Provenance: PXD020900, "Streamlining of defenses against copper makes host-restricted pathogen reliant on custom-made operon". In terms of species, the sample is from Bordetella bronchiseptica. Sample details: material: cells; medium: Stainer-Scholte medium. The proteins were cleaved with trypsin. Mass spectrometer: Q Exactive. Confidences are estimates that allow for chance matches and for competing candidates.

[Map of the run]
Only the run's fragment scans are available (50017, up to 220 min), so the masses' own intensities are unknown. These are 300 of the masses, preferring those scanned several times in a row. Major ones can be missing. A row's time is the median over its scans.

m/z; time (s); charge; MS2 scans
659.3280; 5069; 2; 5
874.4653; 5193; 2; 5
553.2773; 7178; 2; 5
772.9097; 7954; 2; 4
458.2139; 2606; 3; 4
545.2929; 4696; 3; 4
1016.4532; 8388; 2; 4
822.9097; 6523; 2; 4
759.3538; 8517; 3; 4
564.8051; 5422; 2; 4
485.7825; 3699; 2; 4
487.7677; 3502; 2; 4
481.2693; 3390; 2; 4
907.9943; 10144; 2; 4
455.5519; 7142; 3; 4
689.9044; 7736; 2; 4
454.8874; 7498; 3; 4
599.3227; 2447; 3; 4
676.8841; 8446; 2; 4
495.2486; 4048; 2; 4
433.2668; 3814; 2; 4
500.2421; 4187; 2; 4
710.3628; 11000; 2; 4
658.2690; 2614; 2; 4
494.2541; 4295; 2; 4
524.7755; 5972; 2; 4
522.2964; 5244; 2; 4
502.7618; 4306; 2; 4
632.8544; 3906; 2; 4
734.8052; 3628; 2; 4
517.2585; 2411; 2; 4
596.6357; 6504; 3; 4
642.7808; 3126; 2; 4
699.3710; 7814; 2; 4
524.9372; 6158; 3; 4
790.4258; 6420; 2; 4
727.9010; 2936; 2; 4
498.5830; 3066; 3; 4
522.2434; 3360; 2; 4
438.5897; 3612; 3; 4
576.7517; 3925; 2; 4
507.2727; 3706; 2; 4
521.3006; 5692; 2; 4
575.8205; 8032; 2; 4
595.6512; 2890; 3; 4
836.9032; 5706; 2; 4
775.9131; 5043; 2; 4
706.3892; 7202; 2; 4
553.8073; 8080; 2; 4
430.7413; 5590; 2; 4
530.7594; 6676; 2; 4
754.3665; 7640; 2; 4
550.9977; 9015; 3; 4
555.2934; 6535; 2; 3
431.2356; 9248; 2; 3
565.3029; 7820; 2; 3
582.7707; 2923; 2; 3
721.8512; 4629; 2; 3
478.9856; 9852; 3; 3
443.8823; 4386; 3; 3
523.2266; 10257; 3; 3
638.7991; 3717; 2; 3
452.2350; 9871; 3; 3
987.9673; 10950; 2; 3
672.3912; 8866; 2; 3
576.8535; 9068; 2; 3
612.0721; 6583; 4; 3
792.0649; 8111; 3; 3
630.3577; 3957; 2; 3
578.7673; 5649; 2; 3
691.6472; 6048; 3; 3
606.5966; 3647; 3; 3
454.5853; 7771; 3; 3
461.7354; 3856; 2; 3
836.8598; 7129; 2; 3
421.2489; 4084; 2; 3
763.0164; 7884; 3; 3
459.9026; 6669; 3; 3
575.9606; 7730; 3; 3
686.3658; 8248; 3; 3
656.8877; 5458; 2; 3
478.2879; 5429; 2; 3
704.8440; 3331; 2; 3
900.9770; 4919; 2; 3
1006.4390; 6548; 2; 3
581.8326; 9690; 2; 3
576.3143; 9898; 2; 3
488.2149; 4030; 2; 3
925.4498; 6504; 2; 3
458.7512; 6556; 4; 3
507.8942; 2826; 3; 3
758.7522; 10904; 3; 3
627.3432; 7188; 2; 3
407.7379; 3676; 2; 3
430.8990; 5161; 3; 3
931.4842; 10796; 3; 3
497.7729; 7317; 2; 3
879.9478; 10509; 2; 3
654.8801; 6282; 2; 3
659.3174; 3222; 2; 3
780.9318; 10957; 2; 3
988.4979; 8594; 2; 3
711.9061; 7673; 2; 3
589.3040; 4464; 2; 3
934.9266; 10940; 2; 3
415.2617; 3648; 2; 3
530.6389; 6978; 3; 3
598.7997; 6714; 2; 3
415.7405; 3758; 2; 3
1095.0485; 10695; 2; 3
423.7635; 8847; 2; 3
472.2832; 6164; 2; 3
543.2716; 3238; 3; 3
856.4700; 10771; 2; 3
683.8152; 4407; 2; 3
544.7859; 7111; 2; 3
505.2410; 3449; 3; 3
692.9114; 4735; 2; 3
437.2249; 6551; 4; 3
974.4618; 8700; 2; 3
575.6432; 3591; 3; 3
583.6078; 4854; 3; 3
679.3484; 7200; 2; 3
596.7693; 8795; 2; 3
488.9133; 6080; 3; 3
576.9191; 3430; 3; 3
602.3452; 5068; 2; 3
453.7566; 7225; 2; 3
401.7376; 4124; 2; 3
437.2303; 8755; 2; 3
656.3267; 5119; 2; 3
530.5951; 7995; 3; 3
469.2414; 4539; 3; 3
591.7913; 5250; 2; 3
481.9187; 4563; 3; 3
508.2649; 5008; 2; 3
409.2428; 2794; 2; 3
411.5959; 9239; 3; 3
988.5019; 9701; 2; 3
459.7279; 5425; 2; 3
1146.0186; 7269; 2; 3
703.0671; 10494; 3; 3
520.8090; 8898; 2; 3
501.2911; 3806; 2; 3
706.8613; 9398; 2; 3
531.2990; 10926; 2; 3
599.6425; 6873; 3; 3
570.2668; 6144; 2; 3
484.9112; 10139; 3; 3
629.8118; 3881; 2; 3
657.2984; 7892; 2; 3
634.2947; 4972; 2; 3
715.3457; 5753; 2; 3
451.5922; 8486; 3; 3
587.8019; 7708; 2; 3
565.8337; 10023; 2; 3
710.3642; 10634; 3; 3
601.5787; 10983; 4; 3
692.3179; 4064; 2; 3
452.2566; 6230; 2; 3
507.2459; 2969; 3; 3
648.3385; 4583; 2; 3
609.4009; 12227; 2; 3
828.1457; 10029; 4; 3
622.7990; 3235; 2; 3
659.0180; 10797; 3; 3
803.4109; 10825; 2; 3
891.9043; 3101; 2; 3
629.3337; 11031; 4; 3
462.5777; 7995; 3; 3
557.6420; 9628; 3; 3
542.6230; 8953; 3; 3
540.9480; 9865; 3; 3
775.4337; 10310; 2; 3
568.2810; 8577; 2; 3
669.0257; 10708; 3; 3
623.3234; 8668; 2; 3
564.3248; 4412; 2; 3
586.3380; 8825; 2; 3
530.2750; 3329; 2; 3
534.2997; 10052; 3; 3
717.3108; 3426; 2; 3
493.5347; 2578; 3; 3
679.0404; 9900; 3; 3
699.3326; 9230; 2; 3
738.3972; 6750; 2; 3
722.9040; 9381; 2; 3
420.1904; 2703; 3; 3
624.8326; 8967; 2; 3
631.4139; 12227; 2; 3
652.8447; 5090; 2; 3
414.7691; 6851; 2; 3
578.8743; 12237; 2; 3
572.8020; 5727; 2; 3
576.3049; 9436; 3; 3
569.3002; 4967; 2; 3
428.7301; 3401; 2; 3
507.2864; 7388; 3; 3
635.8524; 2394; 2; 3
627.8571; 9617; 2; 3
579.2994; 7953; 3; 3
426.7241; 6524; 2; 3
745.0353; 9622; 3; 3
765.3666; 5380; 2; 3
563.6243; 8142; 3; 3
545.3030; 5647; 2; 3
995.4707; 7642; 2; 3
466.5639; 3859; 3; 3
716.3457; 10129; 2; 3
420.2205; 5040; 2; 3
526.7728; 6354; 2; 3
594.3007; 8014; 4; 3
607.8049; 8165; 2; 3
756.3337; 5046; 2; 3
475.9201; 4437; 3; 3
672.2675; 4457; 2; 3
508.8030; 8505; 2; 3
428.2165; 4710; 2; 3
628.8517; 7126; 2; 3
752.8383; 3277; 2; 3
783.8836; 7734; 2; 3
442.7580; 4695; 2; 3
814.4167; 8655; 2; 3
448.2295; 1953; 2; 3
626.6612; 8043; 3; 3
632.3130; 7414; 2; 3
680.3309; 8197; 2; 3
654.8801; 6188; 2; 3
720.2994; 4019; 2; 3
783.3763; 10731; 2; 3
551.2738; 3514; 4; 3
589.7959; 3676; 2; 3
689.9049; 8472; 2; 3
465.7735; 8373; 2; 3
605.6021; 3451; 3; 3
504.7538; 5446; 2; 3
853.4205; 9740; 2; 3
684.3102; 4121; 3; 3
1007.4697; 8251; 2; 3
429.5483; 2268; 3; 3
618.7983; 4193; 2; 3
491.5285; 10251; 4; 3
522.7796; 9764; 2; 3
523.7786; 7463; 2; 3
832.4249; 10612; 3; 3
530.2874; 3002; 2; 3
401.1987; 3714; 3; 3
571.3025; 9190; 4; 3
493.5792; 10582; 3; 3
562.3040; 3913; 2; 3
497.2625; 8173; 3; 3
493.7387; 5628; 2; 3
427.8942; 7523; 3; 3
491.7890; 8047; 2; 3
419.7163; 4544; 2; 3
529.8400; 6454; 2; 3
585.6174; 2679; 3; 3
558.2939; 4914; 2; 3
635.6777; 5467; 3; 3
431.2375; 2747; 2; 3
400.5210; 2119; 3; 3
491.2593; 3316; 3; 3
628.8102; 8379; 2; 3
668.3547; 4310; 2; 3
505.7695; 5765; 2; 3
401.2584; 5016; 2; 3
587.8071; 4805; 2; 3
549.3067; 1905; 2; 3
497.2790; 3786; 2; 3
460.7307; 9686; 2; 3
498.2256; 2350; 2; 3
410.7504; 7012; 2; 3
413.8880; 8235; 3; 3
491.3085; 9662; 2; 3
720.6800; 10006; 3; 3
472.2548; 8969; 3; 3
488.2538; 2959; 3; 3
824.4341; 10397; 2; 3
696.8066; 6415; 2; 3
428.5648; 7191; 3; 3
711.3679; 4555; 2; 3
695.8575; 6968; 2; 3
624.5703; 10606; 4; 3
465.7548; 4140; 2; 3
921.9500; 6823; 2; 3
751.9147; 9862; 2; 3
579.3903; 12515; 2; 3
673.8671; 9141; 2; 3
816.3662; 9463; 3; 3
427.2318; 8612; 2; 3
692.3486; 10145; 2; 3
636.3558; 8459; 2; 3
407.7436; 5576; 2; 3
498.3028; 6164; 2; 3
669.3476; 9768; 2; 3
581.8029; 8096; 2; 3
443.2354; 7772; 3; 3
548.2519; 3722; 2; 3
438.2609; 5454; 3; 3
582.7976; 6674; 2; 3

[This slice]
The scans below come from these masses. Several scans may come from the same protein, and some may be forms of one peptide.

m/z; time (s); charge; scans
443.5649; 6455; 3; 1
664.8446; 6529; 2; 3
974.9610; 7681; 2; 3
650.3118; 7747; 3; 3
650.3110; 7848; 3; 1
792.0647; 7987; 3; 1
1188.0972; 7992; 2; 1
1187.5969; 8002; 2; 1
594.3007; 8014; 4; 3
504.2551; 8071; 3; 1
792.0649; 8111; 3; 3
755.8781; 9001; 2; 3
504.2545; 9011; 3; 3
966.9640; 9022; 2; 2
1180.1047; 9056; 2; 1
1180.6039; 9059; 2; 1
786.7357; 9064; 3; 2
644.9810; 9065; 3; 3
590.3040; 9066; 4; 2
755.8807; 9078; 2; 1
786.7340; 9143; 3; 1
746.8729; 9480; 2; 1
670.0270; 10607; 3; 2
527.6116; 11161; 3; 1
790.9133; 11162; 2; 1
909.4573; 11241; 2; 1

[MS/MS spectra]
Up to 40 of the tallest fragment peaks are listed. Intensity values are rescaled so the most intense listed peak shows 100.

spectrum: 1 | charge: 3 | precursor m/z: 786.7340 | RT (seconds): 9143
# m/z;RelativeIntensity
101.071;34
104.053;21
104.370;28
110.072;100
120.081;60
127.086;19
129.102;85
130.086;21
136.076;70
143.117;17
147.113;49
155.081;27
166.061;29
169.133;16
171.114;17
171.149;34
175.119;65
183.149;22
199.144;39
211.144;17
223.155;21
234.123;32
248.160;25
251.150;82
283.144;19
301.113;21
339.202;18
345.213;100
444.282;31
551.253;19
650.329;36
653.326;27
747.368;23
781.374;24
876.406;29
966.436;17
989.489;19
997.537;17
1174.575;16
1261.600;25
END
Match: LHDNAVMGQGPLQFYDKVPTK [0.99]
Identified fragments: y1 = 147.113, y2 = 248.160, y3 = 345.213, y4 = 444.282, y8 = 997.537, b2 = 251.150, b5 = 551.253, b6 = 650.329, b7 = 781.374, b9 = 966.436, y1-H2O = 129.102, y1-NH3 = 130.086, a2 = 223.155, internal GP-CO = 127.086, internal AV-CO = 143.117, internal GP = 155.081, internal AV = 171.114, internal PL-CO = 183.149, internal PL = 211.144, internal DNA = 301.113, internal PLQ = 339.202, immonium Q = 101.071, immonium M = 104.053, immonium H = 110.072, immonium F = 120.081, immonium Y = 136.076

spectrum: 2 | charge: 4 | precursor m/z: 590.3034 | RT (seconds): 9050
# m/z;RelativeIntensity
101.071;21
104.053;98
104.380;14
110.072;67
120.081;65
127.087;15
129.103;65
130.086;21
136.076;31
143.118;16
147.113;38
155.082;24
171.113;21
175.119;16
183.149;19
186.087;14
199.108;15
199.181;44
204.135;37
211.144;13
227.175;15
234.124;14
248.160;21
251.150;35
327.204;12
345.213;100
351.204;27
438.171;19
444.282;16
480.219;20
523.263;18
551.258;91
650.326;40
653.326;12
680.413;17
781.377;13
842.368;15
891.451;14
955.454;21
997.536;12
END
Same neutral mass as scan 1, at another charge, but 2 min earlier. Recurring here: that scan's b2, b5, b6, y1, y2, y3, y4 and y8.
Match: LHDNAVMGQGPLQFYDKVPTK [0.99]
Identified fragments: y1 = 147.113, y2 = 248.160, y3 = 345.213, y4 = 444.282, y8 = 997.536, b2 = 251.150, b4 = 480.219, b5 = 551.258, b6 = 650.326, y1-H2O = 129.103, y1-NH3 = 130.086, y3-H2O = 327.204, a5 = 523.263, internal GP-CO = 127.087, internal AV-CO = 143.118, internal GP = 155.082, internal AV = 171.113, internal PL-CO = 183.149, internal NA = 186.087, internal PT = 199.108, internal PL = 211.144, internal HDNA = 438.171, immonium Q = 101.071, immonium M = 104.053, immonium H = 110.072, immonium F = 120.081, immonium Y = 136.076

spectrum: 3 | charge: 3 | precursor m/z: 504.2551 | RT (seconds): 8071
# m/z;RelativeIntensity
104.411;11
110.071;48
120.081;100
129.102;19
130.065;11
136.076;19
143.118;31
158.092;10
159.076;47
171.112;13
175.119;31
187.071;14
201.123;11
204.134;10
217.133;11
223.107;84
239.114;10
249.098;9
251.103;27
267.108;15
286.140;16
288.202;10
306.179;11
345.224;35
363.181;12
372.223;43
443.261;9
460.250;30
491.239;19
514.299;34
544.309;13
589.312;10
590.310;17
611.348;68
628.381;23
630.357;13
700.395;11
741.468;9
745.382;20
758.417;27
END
Match: DAVEHTIDGLDLGR [0.99]
Identified fragments: y1 = 175.119, y3 = 345.224, y4 = 460.250, y6 = 630.357, y7 = 745.382, b2 = 187.071, b3 = 286.140, y1-NH3 = 158.092, a2 = 159.076, immonium H = 110.071
Looks chimeric with: KPVVGFIAGVTAPAGK (3+), giving y2 = 204.134, y4 = 372.223, y5 = 443.261, y6 = 544.309, b6 = 628.381, y8 = 700.395, b7 = 741.468

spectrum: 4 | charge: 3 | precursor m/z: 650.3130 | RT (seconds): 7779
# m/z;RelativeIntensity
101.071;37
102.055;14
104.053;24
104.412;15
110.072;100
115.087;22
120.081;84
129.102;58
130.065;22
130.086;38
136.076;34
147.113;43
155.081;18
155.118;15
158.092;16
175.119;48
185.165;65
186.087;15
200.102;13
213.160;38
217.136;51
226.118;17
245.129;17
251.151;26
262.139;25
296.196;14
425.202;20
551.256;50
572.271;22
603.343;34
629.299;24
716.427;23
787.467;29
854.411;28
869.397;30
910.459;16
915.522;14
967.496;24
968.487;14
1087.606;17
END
Compared with scan 1, this peptide measures about 409.26 Da lighter. Shared peaks include that scan's b2, b5 and y1.
Match: LHDNAVM[+15.9949]GQGPLQFYDK [0.99]
Identified fragments: y1 = 147.113, y2 = 262.139, y3 = 425.202, y4 = 572.271, y7 = 910.459, y8 = 967.496, b2 = 251.151, b5 = 551.256, y1-H2O = 129.102, y1-NH3 = 130.086, internal GP = 155.081, internal NA-CO = 158.092, internal NA = 186.087, immonium Q = 101.071, immonium M = 104.053, immonium H = 110.072, immonium F = 120.081, immonium Y = 136.076

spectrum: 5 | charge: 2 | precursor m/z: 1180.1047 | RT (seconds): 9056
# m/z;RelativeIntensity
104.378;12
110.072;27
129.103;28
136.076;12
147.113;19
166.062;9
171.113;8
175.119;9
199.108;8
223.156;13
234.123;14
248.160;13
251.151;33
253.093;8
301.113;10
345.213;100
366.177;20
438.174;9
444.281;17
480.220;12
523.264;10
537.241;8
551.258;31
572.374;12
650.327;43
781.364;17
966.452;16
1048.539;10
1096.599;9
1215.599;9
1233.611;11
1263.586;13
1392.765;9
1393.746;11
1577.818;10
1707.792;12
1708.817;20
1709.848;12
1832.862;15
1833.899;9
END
Match: LHDNAVMGQGPLQFYDKVPTK via the M+1 peak [0.98]
Identified fragments: y1 = 147.113, y2 = 248.160, y3 = 345.213, y4 = 444.281, y5 = 572.374, y12 = 1392.765, y14 = 1577.818, b2 = 251.151, b3 = 366.177, b4 = 480.220, b5 = 551.258, b6 = 650.327, b7 = 781.364, b9 = 966.452, b12 = 1233.611, y1-H2O = 129.103, b12-H2O = 1215.599, a2 = 223.156, a5 = 523.264, internal AV = 171.113, internal PT = 199.108, internal HD = 253.093, internal DNA = 301.113, internal HDNA = 438.174, immonium H = 110.072, immonium Y = 136.076

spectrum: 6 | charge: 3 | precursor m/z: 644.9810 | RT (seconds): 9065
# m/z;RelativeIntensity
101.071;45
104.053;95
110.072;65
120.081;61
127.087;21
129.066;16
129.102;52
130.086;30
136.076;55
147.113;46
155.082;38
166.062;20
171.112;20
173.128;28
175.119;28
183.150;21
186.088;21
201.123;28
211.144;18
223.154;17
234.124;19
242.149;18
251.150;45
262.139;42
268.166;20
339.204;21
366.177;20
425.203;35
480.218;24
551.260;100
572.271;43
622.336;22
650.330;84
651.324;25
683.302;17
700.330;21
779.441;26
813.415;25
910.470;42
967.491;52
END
Compared with scan 4, this peptide measures about 16.00 Da lighter. Shared peaks include scan 4's b2, b5, y1, y2, y3, y4, y7 and y8.
Match: LHDNAVMGQGPLQFYDK [0.99]
Identified fragments: y1 = 147.113, y2 = 262.139, y3 = 425.203, y4 = 572.271, y5 = 700.330, y6 = 813.415, y7 = 910.470, y8 = 967.491, b2 = 251.150, b3 = 366.177, b4 = 480.218, b5 = 551.260, b6 = 650.330, y1-H2O = 129.102, y1-NH3 = 130.086, y5-NH3 = 683.302, a2 = 223.154, internal GP-CO = 127.087, internal GP = 155.082, internal AV = 171.112, internal PL-CO = 183.150, internal NA = 186.088, internal PL = 211.144, internal LQ = 242.149, internal GPL = 268.166, internal PLQ = 339.204, immonium Q = 101.071, immonium M = 104.053, immonium H = 110.072, immonium F = 120.081, immonium Y = 136.076

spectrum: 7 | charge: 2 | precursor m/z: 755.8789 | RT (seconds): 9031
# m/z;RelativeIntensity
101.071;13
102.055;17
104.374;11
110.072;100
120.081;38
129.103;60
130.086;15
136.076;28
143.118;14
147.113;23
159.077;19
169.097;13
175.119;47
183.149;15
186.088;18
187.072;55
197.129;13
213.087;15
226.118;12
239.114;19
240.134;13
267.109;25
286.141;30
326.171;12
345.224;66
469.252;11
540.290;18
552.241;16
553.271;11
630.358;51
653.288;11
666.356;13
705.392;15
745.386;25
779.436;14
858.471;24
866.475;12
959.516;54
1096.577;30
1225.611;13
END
The same neutral mass as scan 3, at another charge, but 16 min later. The peaks in common include scan 3's b2, b3, y1, y3, y6 and y7.
Match: DAVEHTIDGLDLGR [0.99]
Identified fragments: y1 = 175.119, y3 = 345.224, y6 = 630.358, y7 = 745.386, y8 = 858.471, y9 = 959.516, y10 = 1096.577, y11 = 1225.611, b2 = 187.072, b3 = 286.141, b5 = 552.241, b6 = 653.288, a2 = 159.077, internal HT = 239.114, internal EH = 267.109, immonium E = 102.055, immonium H = 110.072

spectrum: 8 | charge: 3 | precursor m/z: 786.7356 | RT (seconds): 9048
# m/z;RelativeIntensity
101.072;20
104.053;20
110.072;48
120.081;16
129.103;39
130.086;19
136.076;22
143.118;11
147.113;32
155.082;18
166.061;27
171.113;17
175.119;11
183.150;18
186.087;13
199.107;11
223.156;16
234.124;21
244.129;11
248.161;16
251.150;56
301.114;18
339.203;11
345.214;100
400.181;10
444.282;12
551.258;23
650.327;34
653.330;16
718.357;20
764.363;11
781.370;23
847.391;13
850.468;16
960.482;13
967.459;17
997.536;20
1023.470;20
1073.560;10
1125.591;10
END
The same neutral mass as scan 2, in a different charge state and at about the same time. Recurring here: scan 2's b2, b5, b6, y1, y2, y3, y4 and y8.
Match: LHDNAVMGQGPLQFYDKVPTK [0.99]
Identified fragments: y1 = 147.113, y2 = 248.161, y3 = 345.214, y4 = 444.282, y7 = 850.468, y8 = 997.536, y9 = 1125.591, b2 = 251.150, b5 = 551.258, b6 = 650.327, b7 = 781.370, b10 = 1023.470, y1-H2O = 129.103, y1-NH3 = 130.086, a2 = 223.156, internal AV-CO = 143.118, internal GP = 155.082, internal AV = 171.113, internal NA = 186.087, internal PT = 199.107, internal DK = 244.129, internal DNA = 301.114, internal PLQ = 339.203, internal DNAV = 400.181, internal PLQFYD = 764.363, immonium Q = 101.072, immonium M = 104.053, immonium H = 110.072, immonium F = 120.081, immonium Y = 136.076

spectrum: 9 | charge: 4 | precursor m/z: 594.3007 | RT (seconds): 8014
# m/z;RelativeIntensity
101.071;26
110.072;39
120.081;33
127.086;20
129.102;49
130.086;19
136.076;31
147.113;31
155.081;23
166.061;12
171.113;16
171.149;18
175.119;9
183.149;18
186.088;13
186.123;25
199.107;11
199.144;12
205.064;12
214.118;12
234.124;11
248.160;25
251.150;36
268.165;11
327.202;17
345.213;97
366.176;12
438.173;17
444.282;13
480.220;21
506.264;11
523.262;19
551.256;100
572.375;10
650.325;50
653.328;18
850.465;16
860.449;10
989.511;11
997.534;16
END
Relative to scan 8, this peptide measures about 15.99 Da heavier. The peaks in common include scan 8's b5, b6, y1, y2, y3, y4, y7 and y8.
Match: LHDNAVM[+15.9949]GQGPLQFYDKVPTK [0.99]
Identified fragments: y1 = 147.113, y2 = 248.160, y3 = 345.213, y4 = 444.282, y5 = 572.375, y7 = 850.465, y8 = 997.534, b2 = 251.150, b3 = 366.176, b4 = 480.220, b5 = 551.256, b6 = 650.325, y1-H2O = 129.102, y1-NH3 = 130.086, y3-H2O = 327.202, a5 = 523.262, internal GP-CO = 127.086, internal GP = 155.081, internal AV = 171.113, internal NA = 186.088, internal PT = 199.107, internal M[+15.9949]G = 205.064, internal GPL = 268.165, internal HDNA = 438.173, internal YDKV = 506.264, immonium Q = 101.071, immonium H = 110.072, immonium F = 120.081, immonium Y = 136.076

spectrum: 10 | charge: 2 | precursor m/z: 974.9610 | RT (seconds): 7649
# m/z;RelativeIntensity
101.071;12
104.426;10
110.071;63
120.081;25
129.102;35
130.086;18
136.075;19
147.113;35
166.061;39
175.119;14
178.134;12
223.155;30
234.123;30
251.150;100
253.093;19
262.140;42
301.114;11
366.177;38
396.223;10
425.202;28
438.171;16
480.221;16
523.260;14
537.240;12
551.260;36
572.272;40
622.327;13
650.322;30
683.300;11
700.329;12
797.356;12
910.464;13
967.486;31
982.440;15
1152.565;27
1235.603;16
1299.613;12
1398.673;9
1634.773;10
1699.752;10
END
Same neutral mass as scan 4, at another charge, but 2 min earlier. Recurring here: that scan's b2, b5, y1, y2, y3, y4, y7 and y8.
Match: LHDNAVM[+15.9949]GQGPLQFYDK [0.99]
Identified fragments: y1 = 147.113, y2 = 262.140, y3 = 425.202, y4 = 572.272, y5 = 700.329, y7 = 910.464, y8 = 967.486, y10 = 1152.565, y11 = 1299.613, y12 = 1398.673, b2 = 251.150, b3 = 366.177, b4 = 480.221, b5 = 551.260, b6 = 650.322, b7 = 797.356, b9 = 982.440, y1-H2O = 129.102, y1-NH3 = 130.086, y5-NH3 = 683.300, y11-CH4SO = 1235.603, y15-CH4SO = 1634.773, a2 = 223.155, a5 = 523.260, a6 = 622.327, internal HD = 253.093, internal DNA = 301.114, internal QGPL = 396.223, internal HDNA = 438.171, immonium Q = 101.071, immonium H = 110.071, immonium F = 120.081, immonium Y = 136.075

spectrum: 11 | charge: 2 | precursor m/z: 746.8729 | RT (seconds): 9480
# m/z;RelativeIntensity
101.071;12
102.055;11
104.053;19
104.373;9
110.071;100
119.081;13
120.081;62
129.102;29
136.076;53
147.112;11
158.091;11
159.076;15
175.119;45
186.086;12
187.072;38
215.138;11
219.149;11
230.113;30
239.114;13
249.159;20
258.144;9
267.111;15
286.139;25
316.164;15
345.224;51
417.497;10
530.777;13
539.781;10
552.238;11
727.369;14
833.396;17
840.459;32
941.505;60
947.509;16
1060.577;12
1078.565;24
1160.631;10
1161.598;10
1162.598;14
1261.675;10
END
Match: DAVEHTIDGLD[-18.0106]LGR [0.45] or DAVEHTID[-18.0106]GLDLGR [0.40] or something unlisted [0.15]
Identified fragments (first sequence): y1 = 175.119, y3 = 345.224, y7 = 727.369, y8 = 840.459, y9 = 941.505, y10 = 1078.565, y10++ = 539.781, b2 = 187.072, b3 = 286.139, b5 = 552.238, y1-NH3 = 158.091, y10-H2O++ = 530.777, a2 = 159.076, a3 = 258.144, internal TI = 215.138, internal HT = 239.114, internal EH = 267.111, immonium E = 102.055, immonium H = 110.071

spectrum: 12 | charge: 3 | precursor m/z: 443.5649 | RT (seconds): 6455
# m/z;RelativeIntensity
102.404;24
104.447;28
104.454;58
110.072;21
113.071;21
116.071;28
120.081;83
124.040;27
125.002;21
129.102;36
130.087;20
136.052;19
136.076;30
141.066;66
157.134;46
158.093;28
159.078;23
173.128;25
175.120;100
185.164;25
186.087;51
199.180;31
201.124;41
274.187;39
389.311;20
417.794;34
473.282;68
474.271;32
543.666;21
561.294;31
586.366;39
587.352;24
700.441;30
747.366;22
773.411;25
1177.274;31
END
Match: ANLSPVDASAEVR [0.99]
Identified fragments: y1 = 175.120, y2 = 274.187, y4 = 474.271, y5 = 561.294, y7 = 747.366, b2 = 186.087, a2 = 158.093

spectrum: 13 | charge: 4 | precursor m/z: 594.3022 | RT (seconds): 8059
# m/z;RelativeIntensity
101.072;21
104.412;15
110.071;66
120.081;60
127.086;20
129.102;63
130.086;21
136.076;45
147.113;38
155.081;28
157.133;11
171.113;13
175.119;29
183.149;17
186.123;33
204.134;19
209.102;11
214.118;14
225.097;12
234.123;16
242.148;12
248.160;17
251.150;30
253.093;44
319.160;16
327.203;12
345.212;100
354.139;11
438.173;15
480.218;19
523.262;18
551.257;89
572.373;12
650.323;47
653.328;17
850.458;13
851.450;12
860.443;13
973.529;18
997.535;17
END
Same precursor as scan 9. Shared peaks include that scan's b5, b6, y1, y2, y3, y5, y7 and y8.
Match: LHDNAVM[+15.9949]GQGPLQFYDKVPTK [0.99]
Identified fragments: y1 = 147.113, y2 = 248.160, y3 = 345.212, y5 = 572.373, y7 = 850.458, y8 = 997.535, b2 = 251.150, b4 = 480.218, b5 = 551.257, b6 = 650.323, y1-H2O = 129.102, y1-NH3 = 130.086, y3-H2O = 327.203, a5 = 523.262, internal GP-CO = 127.086, internal GP = 155.081, internal AV = 171.113, internal HD-CO = 225.097, internal LQ = 242.148, internal HD = 253.093, internal HDNA = 438.173, immonium Q = 101.072, immonium H = 110.071, immonium F = 120.081, immonium Y = 136.076

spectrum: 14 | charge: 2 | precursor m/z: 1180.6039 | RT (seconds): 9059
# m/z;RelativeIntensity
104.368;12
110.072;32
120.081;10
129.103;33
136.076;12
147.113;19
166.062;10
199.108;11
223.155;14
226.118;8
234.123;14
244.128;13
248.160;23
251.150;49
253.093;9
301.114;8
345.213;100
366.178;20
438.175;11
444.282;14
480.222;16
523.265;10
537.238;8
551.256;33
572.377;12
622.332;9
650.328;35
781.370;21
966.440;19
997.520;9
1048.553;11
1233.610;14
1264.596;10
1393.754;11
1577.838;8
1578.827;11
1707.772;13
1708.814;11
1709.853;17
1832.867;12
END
Match: LHDNAVMGQGPLQFYDKVPTK via the M+2 peak [0.80] or LHDNAVMGQGPLQ[+0.9840]FYDKVPTK via the M+1 peak [0.15]
Identified fragments (first sequence): y1 = 147.113, y2 = 248.160, y3 = 345.213, y4 = 444.282, y5 = 572.377, y14 = 1577.838, b2 = 251.150, b3 = 366.178, b4 = 480.222, b5 = 551.256, b6 = 650.328, b7 = 781.370, b9 = 966.440, b12 = 1233.610, y1-H2O = 129.103, a2 = 223.155, a5 = 523.265, a6 = 622.332, internal PT = 199.108, internal DK = 244.128, internal HD = 253.093, internal DNA = 301.114, internal HDNA = 438.175, immonium H = 110.072, immonium F = 120.081, immonium Y = 136.076

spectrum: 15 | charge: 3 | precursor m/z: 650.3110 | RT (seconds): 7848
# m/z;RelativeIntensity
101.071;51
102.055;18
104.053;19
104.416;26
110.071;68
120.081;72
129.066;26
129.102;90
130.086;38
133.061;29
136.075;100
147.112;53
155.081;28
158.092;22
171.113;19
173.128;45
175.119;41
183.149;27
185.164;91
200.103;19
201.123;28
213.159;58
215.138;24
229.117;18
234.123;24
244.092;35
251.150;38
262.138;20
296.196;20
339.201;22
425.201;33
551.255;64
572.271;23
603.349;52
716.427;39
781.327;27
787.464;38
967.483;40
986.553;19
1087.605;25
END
Same neutral mass as scan 10, in a different charge state, but 3 min later. Recurring here: that scan's b2, b5, y1, y2, y3, y4 and y8.
Match: LHDNAVM[+15.9949]GQGPLQFYDK [0.90]
Identified fragments: y1 = 147.112, y2 = 262.138, y3 = 425.201, y4 = 572.271, y8 = 967.483, b2 = 251.150, b5 = 551.255, y1-H2O = 129.102, y1-NH3 = 130.086, internal PLQ = 339.201, immonium Q = 101.071, immonium M = 104.053, immonium H = 110.071, immonium F = 120.081, immonium Y = 136.075

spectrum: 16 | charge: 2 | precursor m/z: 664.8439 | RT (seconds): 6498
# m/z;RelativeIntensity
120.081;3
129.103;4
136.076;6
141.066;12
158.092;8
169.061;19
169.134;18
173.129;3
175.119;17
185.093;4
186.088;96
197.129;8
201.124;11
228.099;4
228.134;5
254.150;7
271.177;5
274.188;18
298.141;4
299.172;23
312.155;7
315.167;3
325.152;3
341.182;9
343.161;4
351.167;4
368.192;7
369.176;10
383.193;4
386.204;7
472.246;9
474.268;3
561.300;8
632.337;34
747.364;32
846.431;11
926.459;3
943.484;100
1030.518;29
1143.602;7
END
Same neutral mass as scan 12, at another charge. The peaks in common include scan 12's b2, y1, y2, y4, y5 and y7.
Match: ANLSPVDASAEVR [0.99]
Identified fragments: y1 = 175.119, y2 = 274.188, y4 = 474.268, y5 = 561.300, y6 = 632.337, y7 = 747.364, y8 = 846.431, y9 = 943.484, y9++ = 472.246, y10 = 1030.518, y11 = 1143.602, b2 = 186.088, b3 = 299.172, b4 = 386.204, b10 = 926.459, b2-NH3 = 169.061, b4-H2O = 368.192, b4-NH3 = 369.176, a2 = 158.092, a3 = 271.177, internal PV-CO = 169.134, internal LS-CO = 173.129, internal SP = 185.093, internal PV = 197.129, internal LS = 201.124, internal NL = 228.134, internal PVD = 312.155, internal NLS = 315.167, internal PVDA = 383.193

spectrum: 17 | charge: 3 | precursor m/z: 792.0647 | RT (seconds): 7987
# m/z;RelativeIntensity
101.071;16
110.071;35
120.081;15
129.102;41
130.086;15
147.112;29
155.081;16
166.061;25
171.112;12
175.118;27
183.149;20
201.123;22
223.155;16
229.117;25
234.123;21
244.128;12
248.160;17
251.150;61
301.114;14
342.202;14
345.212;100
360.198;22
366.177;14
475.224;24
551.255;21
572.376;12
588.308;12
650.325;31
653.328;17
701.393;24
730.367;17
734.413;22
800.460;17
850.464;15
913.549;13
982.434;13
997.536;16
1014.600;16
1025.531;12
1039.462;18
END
The same neutral mass as scan 9, in a different charge state and at about the same time. The peaks in common include scan 9's b5, b6, y1, y2, y3, y5, y7 and y8.
Match: LHDNAVM[+15.9949]GQGPLQFYDKVPTK [0.99]
Identified fragments: y1 = 147.112, y2 = 248.160, y3 = 345.212, y5 = 572.376, y7 = 850.464, y8 = 997.536, b2 = 251.150, b3 = 366.177, b5 = 551.255, b6 = 650.325, b9 = 982.434, b10 = 1039.462, y1-H2O = 129.102, y1-NH3 = 130.086, a2 = 223.155, internal GP = 155.081, internal AV = 171.112, internal DK = 244.128, internal DNA = 301.114, immonium Q = 101.071, immonium H = 110.071, immonium F = 120.081

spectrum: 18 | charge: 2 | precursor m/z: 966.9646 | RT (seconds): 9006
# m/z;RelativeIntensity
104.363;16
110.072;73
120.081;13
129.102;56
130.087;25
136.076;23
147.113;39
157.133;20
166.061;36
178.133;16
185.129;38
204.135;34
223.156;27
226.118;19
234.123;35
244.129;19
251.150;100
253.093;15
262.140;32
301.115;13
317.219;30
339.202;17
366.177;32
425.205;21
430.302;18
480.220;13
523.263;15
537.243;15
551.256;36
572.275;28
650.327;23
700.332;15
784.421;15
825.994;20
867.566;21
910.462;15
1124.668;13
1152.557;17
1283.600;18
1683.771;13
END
The same neutral mass as scan 6, at another charge. Recurring here: that scan's b5, b6, y1, y2, y3, y4, y5 and y7.
Match: LHDNAVMGQGPLQFYDK [0.99]
Identified fragments: y1 = 147.113, y2 = 262.140, y3 = 425.205, y4 = 572.275, y5 = 700.332, y7 = 910.462, y10 = 1152.557, y11 = 1283.600, b2 = 251.150, b3 = 366.177, b4 = 480.220, b5 = 551.256, b6 = 650.327, y1-H2O = 129.102, y1-NH3 = 130.087, y2-H2O = 244.129, a2 = 223.156, a5 = 523.263, internal HD = 253.093, internal DNA = 301.115, internal PLQ = 339.202, immonium H = 110.072, immonium F = 120.081, immonium Y = 136.076

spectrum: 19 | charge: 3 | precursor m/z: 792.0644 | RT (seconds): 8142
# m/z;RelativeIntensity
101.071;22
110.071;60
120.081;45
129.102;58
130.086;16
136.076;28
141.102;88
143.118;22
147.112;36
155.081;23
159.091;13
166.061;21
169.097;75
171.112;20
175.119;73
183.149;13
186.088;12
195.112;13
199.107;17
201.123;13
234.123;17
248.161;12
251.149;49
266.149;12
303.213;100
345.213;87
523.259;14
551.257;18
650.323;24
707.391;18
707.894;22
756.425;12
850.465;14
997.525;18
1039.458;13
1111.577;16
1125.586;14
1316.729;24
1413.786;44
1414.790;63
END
Same precursor as scan 17, but 3 min later. Shared peaks include that scan's b5, b6, b10, y1, y2, y3, y7 and y8.
Match: LHDNAVM[+15.9949]GQGPLQFYDKVPTK [0.99]
Identified fragments: y1 = 147.112, y2 = 248.161, y3 = 345.213, y7 = 850.465, y8 = 997.525, y9 = 1125.586, b2 = 251.149, b5 = 551.257, b6 = 650.323, b10 = 1039.458, y1-H2O = 129.102, y1-NH3 = 130.086, a5 = 523.259, immonium Q = 101.071, immonium H = 110.071, immonium F = 120.081, immonium Y = 136.076

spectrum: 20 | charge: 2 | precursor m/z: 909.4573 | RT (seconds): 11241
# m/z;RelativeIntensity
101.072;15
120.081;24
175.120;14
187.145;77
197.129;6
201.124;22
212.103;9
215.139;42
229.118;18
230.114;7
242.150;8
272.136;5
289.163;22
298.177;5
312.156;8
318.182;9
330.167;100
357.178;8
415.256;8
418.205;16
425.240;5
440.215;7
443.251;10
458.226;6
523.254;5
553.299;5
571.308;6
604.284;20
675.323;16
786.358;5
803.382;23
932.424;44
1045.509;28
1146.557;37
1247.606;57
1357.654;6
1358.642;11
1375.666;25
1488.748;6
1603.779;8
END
Match: TLDLQTTIEQAWENR [0.99]
Identified fragments: y1 = 175.120, y2 = 289.163, y3 = 418.205, y4 = 604.284, y5 = 675.323, y6 = 803.382, y7 = 932.424, y8 = 1045.509, y8++ = 523.254, y9 = 1146.557, y10 = 1247.606, y11 = 1375.666, y12 = 1488.748, y13 = 1603.779, b2 = 215.139, b3 = 330.167, b4 = 443.251, b5 = 571.308, y2-NH3 = 272.136, y6-NH3 = 786.358, y11-H2O = 1357.654, y11-NH3 = 1358.642, b2-H2O = 197.129, b3-H2O = 312.156, b4-H2O = 425.240, b5-H2O = 553.299, a2 = 187.145, a4 = 415.256, internal LD-CO = 201.124, internal QT-H2O = 212.103, internal LD = 229.118, internal QT = 230.114, internal LQ = 242.150, internal DLQ = 357.178, internal DLQT = 458.226, immonium Q = 101.072

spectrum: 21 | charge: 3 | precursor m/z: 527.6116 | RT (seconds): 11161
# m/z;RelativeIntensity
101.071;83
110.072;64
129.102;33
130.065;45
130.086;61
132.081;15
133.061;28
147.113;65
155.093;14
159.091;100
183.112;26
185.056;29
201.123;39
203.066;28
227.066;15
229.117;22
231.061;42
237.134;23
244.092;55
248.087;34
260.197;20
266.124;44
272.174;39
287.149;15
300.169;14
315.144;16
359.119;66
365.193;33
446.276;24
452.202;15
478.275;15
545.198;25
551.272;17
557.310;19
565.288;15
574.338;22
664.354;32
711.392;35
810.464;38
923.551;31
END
Match: IDDQWIVHQWIK [0.99]
Identified fragments: y1 = 147.113, y2 = 260.197, y3 = 446.276, y4 = 574.338, y5 = 711.392, y6 = 810.464, y7 = 923.551, b2 = 229.117, y1-H2O = 129.102, y1-NH3 = 130.086, y4-NH3 = 557.310, a2 = 201.123, internal DDQ = 359.119, internal VHQ = 365.193, internal HQW = 452.202, internal IVHQ = 478.275, internal DDQW = 545.198, internal VHQW = 551.272, internal HQWI = 565.288, immonium Q = 101.071, immonium H = 110.072, immonium W = 159.091

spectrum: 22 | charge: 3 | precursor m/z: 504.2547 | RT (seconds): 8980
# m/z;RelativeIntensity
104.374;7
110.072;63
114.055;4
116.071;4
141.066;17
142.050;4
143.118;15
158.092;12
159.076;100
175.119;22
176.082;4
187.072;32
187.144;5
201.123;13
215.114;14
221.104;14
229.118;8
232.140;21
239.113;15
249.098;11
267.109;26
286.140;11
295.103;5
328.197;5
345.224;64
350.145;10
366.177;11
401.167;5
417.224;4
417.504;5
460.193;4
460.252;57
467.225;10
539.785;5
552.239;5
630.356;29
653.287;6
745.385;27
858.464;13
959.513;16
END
The same neutral mass as scan 7, in a different charge state. The peaks in common include scan 7's b5, b6, y1, y3, y6, y7, y8 and y9.
Match: DAVEHTIDGLDLGR [0.99]
Identified fragments: y1 = 175.119, y2 = 232.140, y3 = 345.224, y4 = 460.252, y6 = 630.356, y7 = 745.385, y8 = 858.464, y9 = 959.513, b2 = 187.072, b3 = 286.140, b5 = 552.239, b6 = 653.287, y1-NH3 = 158.092, y2-NH3 = 215.114, y3-NH3 = 328.197, y10-H2O++ = 539.785, a2 = 159.076, internal VE-CO = 201.123, internal HT-H2O = 221.104, internal VE = 229.118, internal HT = 239.113, internal EH-H2O = 249.098, internal EH = 267.109, internal VEH = 366.177, internal DGLD = 401.167, internal VEHT = 467.225, immonium H = 110.072

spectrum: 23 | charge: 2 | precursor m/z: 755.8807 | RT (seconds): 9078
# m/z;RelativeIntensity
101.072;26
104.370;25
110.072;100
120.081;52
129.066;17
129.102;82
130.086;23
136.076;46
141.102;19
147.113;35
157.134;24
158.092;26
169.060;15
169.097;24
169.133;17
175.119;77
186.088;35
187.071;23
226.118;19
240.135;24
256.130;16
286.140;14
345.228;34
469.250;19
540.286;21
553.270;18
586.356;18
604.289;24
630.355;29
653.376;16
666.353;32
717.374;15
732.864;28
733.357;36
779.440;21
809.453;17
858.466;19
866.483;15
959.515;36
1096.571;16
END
Same neutral mass as scan 3, at another charge, but 17 min later. Recurring here: scan 3's b2, b3, y1, y3 and y6.
Match: DAVEHTIDGLDLGR [0.99]
Identified fragments: y1 = 175.119, y3 = 345.228, y6 = 630.355, y8 = 858.466, y9 = 959.515, y10 = 1096.571, b2 = 187.071, b3 = 286.140, y1-NH3 = 158.092, y10-NH3++ = 540.286, b2-H2O = 169.060, immonium H = 110.072

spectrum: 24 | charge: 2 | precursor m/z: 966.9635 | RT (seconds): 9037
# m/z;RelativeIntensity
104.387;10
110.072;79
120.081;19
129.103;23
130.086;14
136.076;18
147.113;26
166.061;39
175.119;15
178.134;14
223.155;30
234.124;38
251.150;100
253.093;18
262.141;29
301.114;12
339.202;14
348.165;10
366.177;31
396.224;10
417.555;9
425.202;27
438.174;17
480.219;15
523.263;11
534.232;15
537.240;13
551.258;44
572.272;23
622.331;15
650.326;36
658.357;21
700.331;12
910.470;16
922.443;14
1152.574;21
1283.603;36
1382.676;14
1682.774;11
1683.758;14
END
Same precursor as scan 18. Shared peaks include scan 18's y1, y2, y3, y4, y5, y7, y10 and y11.
Match: LHDNAVMGQGPLQFYDK [0.99]
Identified fragments: y1 = 147.113, y2 = 262.141, y3 = 425.202, y4 = 572.272, y5 = 700.331, y7 = 910.470, y10 = 1152.574, y11 = 1283.603, y12 = 1382.676, y15 = 1682.774, b2 = 251.150, b3 = 366.177, b4 = 480.219, b5 = 551.258, b6 = 650.326, y1-H2O = 129.103, y1-NH3 = 130.086, b3-H2O = 348.165, b5-NH3 = 534.232, a2 = 223.155, a5 = 523.263, a6 = 622.331, internal HD = 253.093, internal DNA = 301.114, internal PLQ = 339.202, internal QGPL = 396.224, internal HDNA = 438.174, immonium H = 110.072, immonium F = 120.081, immonium Y = 136.076

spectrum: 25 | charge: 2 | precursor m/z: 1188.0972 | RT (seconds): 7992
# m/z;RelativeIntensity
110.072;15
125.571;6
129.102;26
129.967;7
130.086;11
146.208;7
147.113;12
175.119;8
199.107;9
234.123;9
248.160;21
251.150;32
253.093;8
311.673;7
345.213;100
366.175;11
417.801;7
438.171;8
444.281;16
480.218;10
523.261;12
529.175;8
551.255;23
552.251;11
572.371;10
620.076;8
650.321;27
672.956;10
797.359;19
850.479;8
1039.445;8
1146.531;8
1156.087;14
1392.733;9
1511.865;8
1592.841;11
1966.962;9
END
Match: LHDNAVM[+15.9949]GQGPLQFYDKVPTK via the M+1 peak [0.99]
Identified fragments: y1 = 147.113, y2 = 248.160, y3 = 345.213, y4 = 444.281, y5 = 572.371, y12 = 1392.733, b2 = 251.150, b3 = 366.175, b4 = 480.218, b5 = 551.255, b6 = 650.321, b7 = 797.359, b10 = 1039.445, y1-H2O = 129.102, y1-NH3 = 130.086, a5 = 523.261, internal PT = 199.107, internal HD = 253.093, internal HDNA = 438.171, immonium H = 110.072

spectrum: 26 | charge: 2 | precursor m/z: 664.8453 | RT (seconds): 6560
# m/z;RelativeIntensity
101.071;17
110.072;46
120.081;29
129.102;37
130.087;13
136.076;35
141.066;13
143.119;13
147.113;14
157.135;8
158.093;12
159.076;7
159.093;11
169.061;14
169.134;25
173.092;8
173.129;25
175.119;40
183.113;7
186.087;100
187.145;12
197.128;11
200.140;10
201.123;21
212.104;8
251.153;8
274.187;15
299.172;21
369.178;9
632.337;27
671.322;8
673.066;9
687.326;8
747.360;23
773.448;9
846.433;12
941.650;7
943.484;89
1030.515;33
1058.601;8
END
The same precursor as scan 16. Recurring here: that scan's b3, y1, y2, y6, y7, y8, y9 and y10.
Match: ANLSPVDASAEVR [0.99]
Identified fragments: y1 = 175.119, y2 = 274.187, y6 = 632.337, y7 = 747.360, y8 = 846.433, y9 = 943.484, y10 = 1030.515, b2 = 186.087, b3 = 299.172, b2-NH3 = 169.061, b4-NH3 = 369.178, a2 = 158.093, internal AS-H2O = 141.066, internal AS = 159.076, internal PV-CO = 169.134, internal LS-CO = 173.129, internal LS-H2O = 183.113, internal PV = 197.128, internal LS = 201.123

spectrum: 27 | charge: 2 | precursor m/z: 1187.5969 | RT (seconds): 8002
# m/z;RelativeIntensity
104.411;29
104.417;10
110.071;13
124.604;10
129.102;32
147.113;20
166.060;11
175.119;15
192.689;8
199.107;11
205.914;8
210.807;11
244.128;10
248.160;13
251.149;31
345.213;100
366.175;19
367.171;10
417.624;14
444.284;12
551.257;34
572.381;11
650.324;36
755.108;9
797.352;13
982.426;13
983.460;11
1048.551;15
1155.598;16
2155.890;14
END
Same neutral mass as scan 13, at another charge. Recurring here: that scan's b2, b5, b6, y1, y2, y3 and y5.
Match: LHDNAVM[+15.9949]GQGPLQFYDKVPTK [0.99]
Identified fragments: y1 = 147.113, y2 = 248.160, y3 = 345.213, y4 = 444.284, y5 = 572.381, b2 = 251.149, b3 = 366.175, b5 = 551.257, b6 = 650.324, b7 = 797.352, b9 = 982.426, y1-H2O = 129.102, parent-CH4SO++ = 1155.598, internal PT = 199.107, internal DK = 244.128, immonium H = 110.071

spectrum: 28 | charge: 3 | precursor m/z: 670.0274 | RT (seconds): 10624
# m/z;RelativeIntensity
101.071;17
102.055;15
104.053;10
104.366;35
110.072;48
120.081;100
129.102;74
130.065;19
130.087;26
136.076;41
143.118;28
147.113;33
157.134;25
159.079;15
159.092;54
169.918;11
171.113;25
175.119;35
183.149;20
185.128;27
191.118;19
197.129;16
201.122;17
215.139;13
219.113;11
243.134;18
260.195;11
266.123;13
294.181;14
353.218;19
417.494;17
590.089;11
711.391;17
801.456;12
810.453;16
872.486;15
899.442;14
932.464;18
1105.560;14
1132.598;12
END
Relative to scan 21, the neutral mass is about 427.25 Da heavier. The peaks in common include scan 21's y1, y2, y5 and y6.
Match: VAEKIDDQWIVHQWIK [0.90]
Identified fragments: y1 = 147.113, y2 = 260.195, y5 = 711.391, y6 = 810.453, b2 = 171.113, b8 = 899.442, y1-H2O = 129.102, y1-NH3 = 130.087, a2 = 143.118, immonium Q = 101.071, immonium E = 102.055, immonium H = 110.072, immonium W = 159.092

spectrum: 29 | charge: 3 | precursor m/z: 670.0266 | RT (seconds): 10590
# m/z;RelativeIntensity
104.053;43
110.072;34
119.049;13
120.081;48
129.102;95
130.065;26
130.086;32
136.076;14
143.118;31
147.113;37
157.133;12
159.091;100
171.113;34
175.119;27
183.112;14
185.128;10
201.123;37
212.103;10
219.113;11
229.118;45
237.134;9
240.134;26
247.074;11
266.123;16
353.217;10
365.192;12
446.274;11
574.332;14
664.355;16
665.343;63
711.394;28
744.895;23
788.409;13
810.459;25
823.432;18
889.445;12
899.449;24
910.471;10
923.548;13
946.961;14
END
Same precursor as scan 28. Shared peaks include that scan's b2, b8, y1, y5 and y6.
Match: VAEKIDDQWIVHQWIK [0.99]
Identified fragments: y1 = 147.113, y3 = 446.274, y4 = 574.332, y5 = 711.394, y6 = 810.459, y7 = 923.548, b2 = 171.113, b8 = 899.449, y1-H2O = 129.102, y1-NH3 = 130.086, y14-H2O++ = 910.471, a2 = 143.118, parent-NH3+++ = 664.355, internal VHQ = 365.192, immonium H = 110.072, immonium W = 159.091

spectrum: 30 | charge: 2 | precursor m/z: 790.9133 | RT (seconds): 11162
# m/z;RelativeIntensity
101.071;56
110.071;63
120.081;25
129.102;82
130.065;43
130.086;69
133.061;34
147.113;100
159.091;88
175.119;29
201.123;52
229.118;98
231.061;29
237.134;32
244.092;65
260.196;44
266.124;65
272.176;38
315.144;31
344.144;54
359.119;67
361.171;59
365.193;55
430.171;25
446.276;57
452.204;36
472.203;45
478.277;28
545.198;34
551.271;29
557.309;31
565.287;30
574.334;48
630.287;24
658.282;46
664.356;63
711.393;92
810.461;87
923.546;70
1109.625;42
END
Same neutral mass as scan 21, at another charge and at about the same time. Recurring here: scan 21's b2, y1, y2, y3, y4, y5, y6 and y7.
Match: IDDQWIVHQWIK [0.99]
Identified fragments: y1 = 147.113, y2 = 260.196, y3 = 446.276, y4 = 574.334, y5 = 711.393, y6 = 810.461, y7 = 923.546, y8 = 1109.625, b2 = 229.118, b3 = 344.144, b4 = 472.203, b5 = 658.282, y1-H2O = 129.102, y1-NH3 = 130.086, y4-NH3 = 557.309, a2 = 201.123, a5 = 630.287, internal DD = 231.061, internal VH = 237.134, internal DQ = 244.092, internal HQ = 266.124, internal QW = 315.144, internal DDQ = 359.119, internal VHQ = 365.193, internal DQW = 430.171, internal HQW = 452.204, internal IVHQ = 478.277, internal DDQW = 545.198, internal VHQW = 551.271, internal HQWI = 565.287, immonium Q = 101.071, immonium H = 110.071, immonium W = 159.091

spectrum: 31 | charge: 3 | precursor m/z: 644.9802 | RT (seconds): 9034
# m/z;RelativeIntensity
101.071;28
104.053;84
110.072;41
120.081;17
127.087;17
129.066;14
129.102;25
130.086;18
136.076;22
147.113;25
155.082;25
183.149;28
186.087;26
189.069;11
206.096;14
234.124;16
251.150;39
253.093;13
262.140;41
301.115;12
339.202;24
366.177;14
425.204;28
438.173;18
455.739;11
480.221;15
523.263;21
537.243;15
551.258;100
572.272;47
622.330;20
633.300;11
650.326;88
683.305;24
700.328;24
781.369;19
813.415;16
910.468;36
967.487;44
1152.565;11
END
Same precursor as scan 6. The peaks in common include that scan's y1, y2, y3, y4, y5, y6, y7 and y8.
Match: LHDNAVMGQGPLQFYDK [0.99]
Identified fragments: y1 = 147.113, y2 = 262.140, y3 = 425.204, y4 = 572.272, y5 = 700.328, y6 = 813.415, y7 = 910.468, y7++ = 455.739, y8 = 967.487, y10 = 1152.565, b2 = 251.150, b3 = 366.177, b4 = 480.221, b5 = 551.258, b6 = 650.326, b7 = 781.369, y1-H2O = 129.102, y1-NH3 = 130.086, y5-NH3 = 683.305, b6-NH3 = 633.300, a5 = 523.263, a6 = 622.330, internal GP-CO = 127.087, internal GP = 155.082, internal NA = 186.087, internal MG = 189.069, internal HD = 253.093, internal DNA = 301.115, internal PLQ = 339.202, internal HDNA = 438.173, immonium Q = 101.071, immonium M = 104.053, immonium H = 110.072, immonium F = 120.081, immonium Y = 136.076

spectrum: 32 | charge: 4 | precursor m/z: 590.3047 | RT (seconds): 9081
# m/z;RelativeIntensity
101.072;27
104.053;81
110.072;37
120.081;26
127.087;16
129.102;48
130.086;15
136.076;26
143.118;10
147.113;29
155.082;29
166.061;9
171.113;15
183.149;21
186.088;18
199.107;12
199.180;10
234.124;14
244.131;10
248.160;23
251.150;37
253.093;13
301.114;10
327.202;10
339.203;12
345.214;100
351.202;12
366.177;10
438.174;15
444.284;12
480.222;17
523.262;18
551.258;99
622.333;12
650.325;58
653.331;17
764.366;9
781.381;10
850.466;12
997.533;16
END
Same neutral mass as scan 8, at another charge. Shared peaks include scan 8's b5, b6, y1, y2, y3, y4, y7 and y8.
Match: LHDNAVMGQGPLQFYDKVPTK [0.99]
Identified fragments: y1 = 147.113, y2 = 248.160, y3 = 345.214, y4 = 444.284, y7 = 850.466, y8 = 997.533, b2 = 251.150, b3 = 366.177, b4 = 480.222, b5 = 551.258, b6 = 650.325, y1-H2O = 129.102, y1-NH3 = 130.086, y3-H2O = 327.202, a5 = 523.262, a6 = 622.333, internal GP-CO = 127.087, internal AV-CO = 143.118, internal GP = 155.082, internal AV = 171.113, internal NA = 186.088, internal PT = 199.107, internal DK = 244.131, internal HD = 253.093, internal DNA = 301.114, internal PLQ = 339.203, internal HDNA = 438.174, internal PLQFYD = 764.366, immonium Q = 101.072, immonium M = 104.053, immonium H = 110.072, immonium F = 120.081, immonium Y = 136.076

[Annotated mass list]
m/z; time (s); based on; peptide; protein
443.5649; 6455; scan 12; ANLSPVDASAEVR; dapD
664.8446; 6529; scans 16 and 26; ANLSPVDASAEVR; dapD
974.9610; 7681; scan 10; LHDNAVM[+15.9949]GQGPLQFYDK; dapD
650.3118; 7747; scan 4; LHDNAVM[+15.9949]GQGPLQFYDK; dapD
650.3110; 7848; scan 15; LHDNAVM[+15.9949]GQGPLQFYDK; dapD
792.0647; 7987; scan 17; LHDNAVM[+15.9949]GQGPLQFYDKVPTK; dapD
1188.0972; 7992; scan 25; LHDNAVM[+15.9949]GQGPLQFYDKVPTK via the M+1 peak; dapD
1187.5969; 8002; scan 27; LHDNAVM[+15.9949]GQGPLQFYDKVPTK; dapD
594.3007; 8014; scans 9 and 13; LHDNAVM[+15.9949]GQGPLQFYDKVPTK; dapD
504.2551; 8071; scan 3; DAVEHTIDGLDLGR; dapD
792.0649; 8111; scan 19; LHDNAVM[+15.9949]GQGPLQFYDKVPTK; dapD
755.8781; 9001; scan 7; DAVEHTIDGLDLGR; dapD
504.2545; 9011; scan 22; DAVEHTIDGLDLGR; dapD
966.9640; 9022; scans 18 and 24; LHDNAVMGQGPLQFYDK; dapD
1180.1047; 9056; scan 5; LHDNAVMGQGPLQFYDKVPTK via the M+1 peak; dapD
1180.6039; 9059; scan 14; LHDNAVMGQGPLQFYDKVPTK via the M+2 peak (uncertain); dapD
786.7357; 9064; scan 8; LHDNAVMGQGPLQFYDKVPTK; dapD
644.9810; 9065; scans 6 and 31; LHDNAVMGQGPLQFYDK; dapD
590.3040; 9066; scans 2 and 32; LHDNAVMGQGPLQFYDKVPTK; dapD
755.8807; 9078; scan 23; DAVEHTIDGLDLGR; dapD
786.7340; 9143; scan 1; LHDNAVMGQGPLQFYDKVPTK; dapD
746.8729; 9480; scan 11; DAVEHTIDGLD[-18.0106]LGR (site uncertain); dapD
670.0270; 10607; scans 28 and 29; VAEKIDDQWIVHQWIK; dapD
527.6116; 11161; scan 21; IDDQWIVHQWIK; dapD
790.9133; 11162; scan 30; IDDQWIVHQWIK; dapD
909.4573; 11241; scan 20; TLDLQTTIEQAWENR; dapD

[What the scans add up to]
- Scans 1, 2, 3, 4, 5, 6, 7, 8, 9, 10, 11, 12, 13, 14, 15, 16, 17, 18, 19, 20, 21, 22, 23, 24, 25, 26, 27, 28, 29, 30, 31 and 32: 7 peptides of 2,3,4,5-tetrahydropyridine-2,6-dicarboxylate N-succinyltransferase (dapD, P0A4U9). These scans cover residues 2-43, 46-61 and 70-90 of its 273 residues.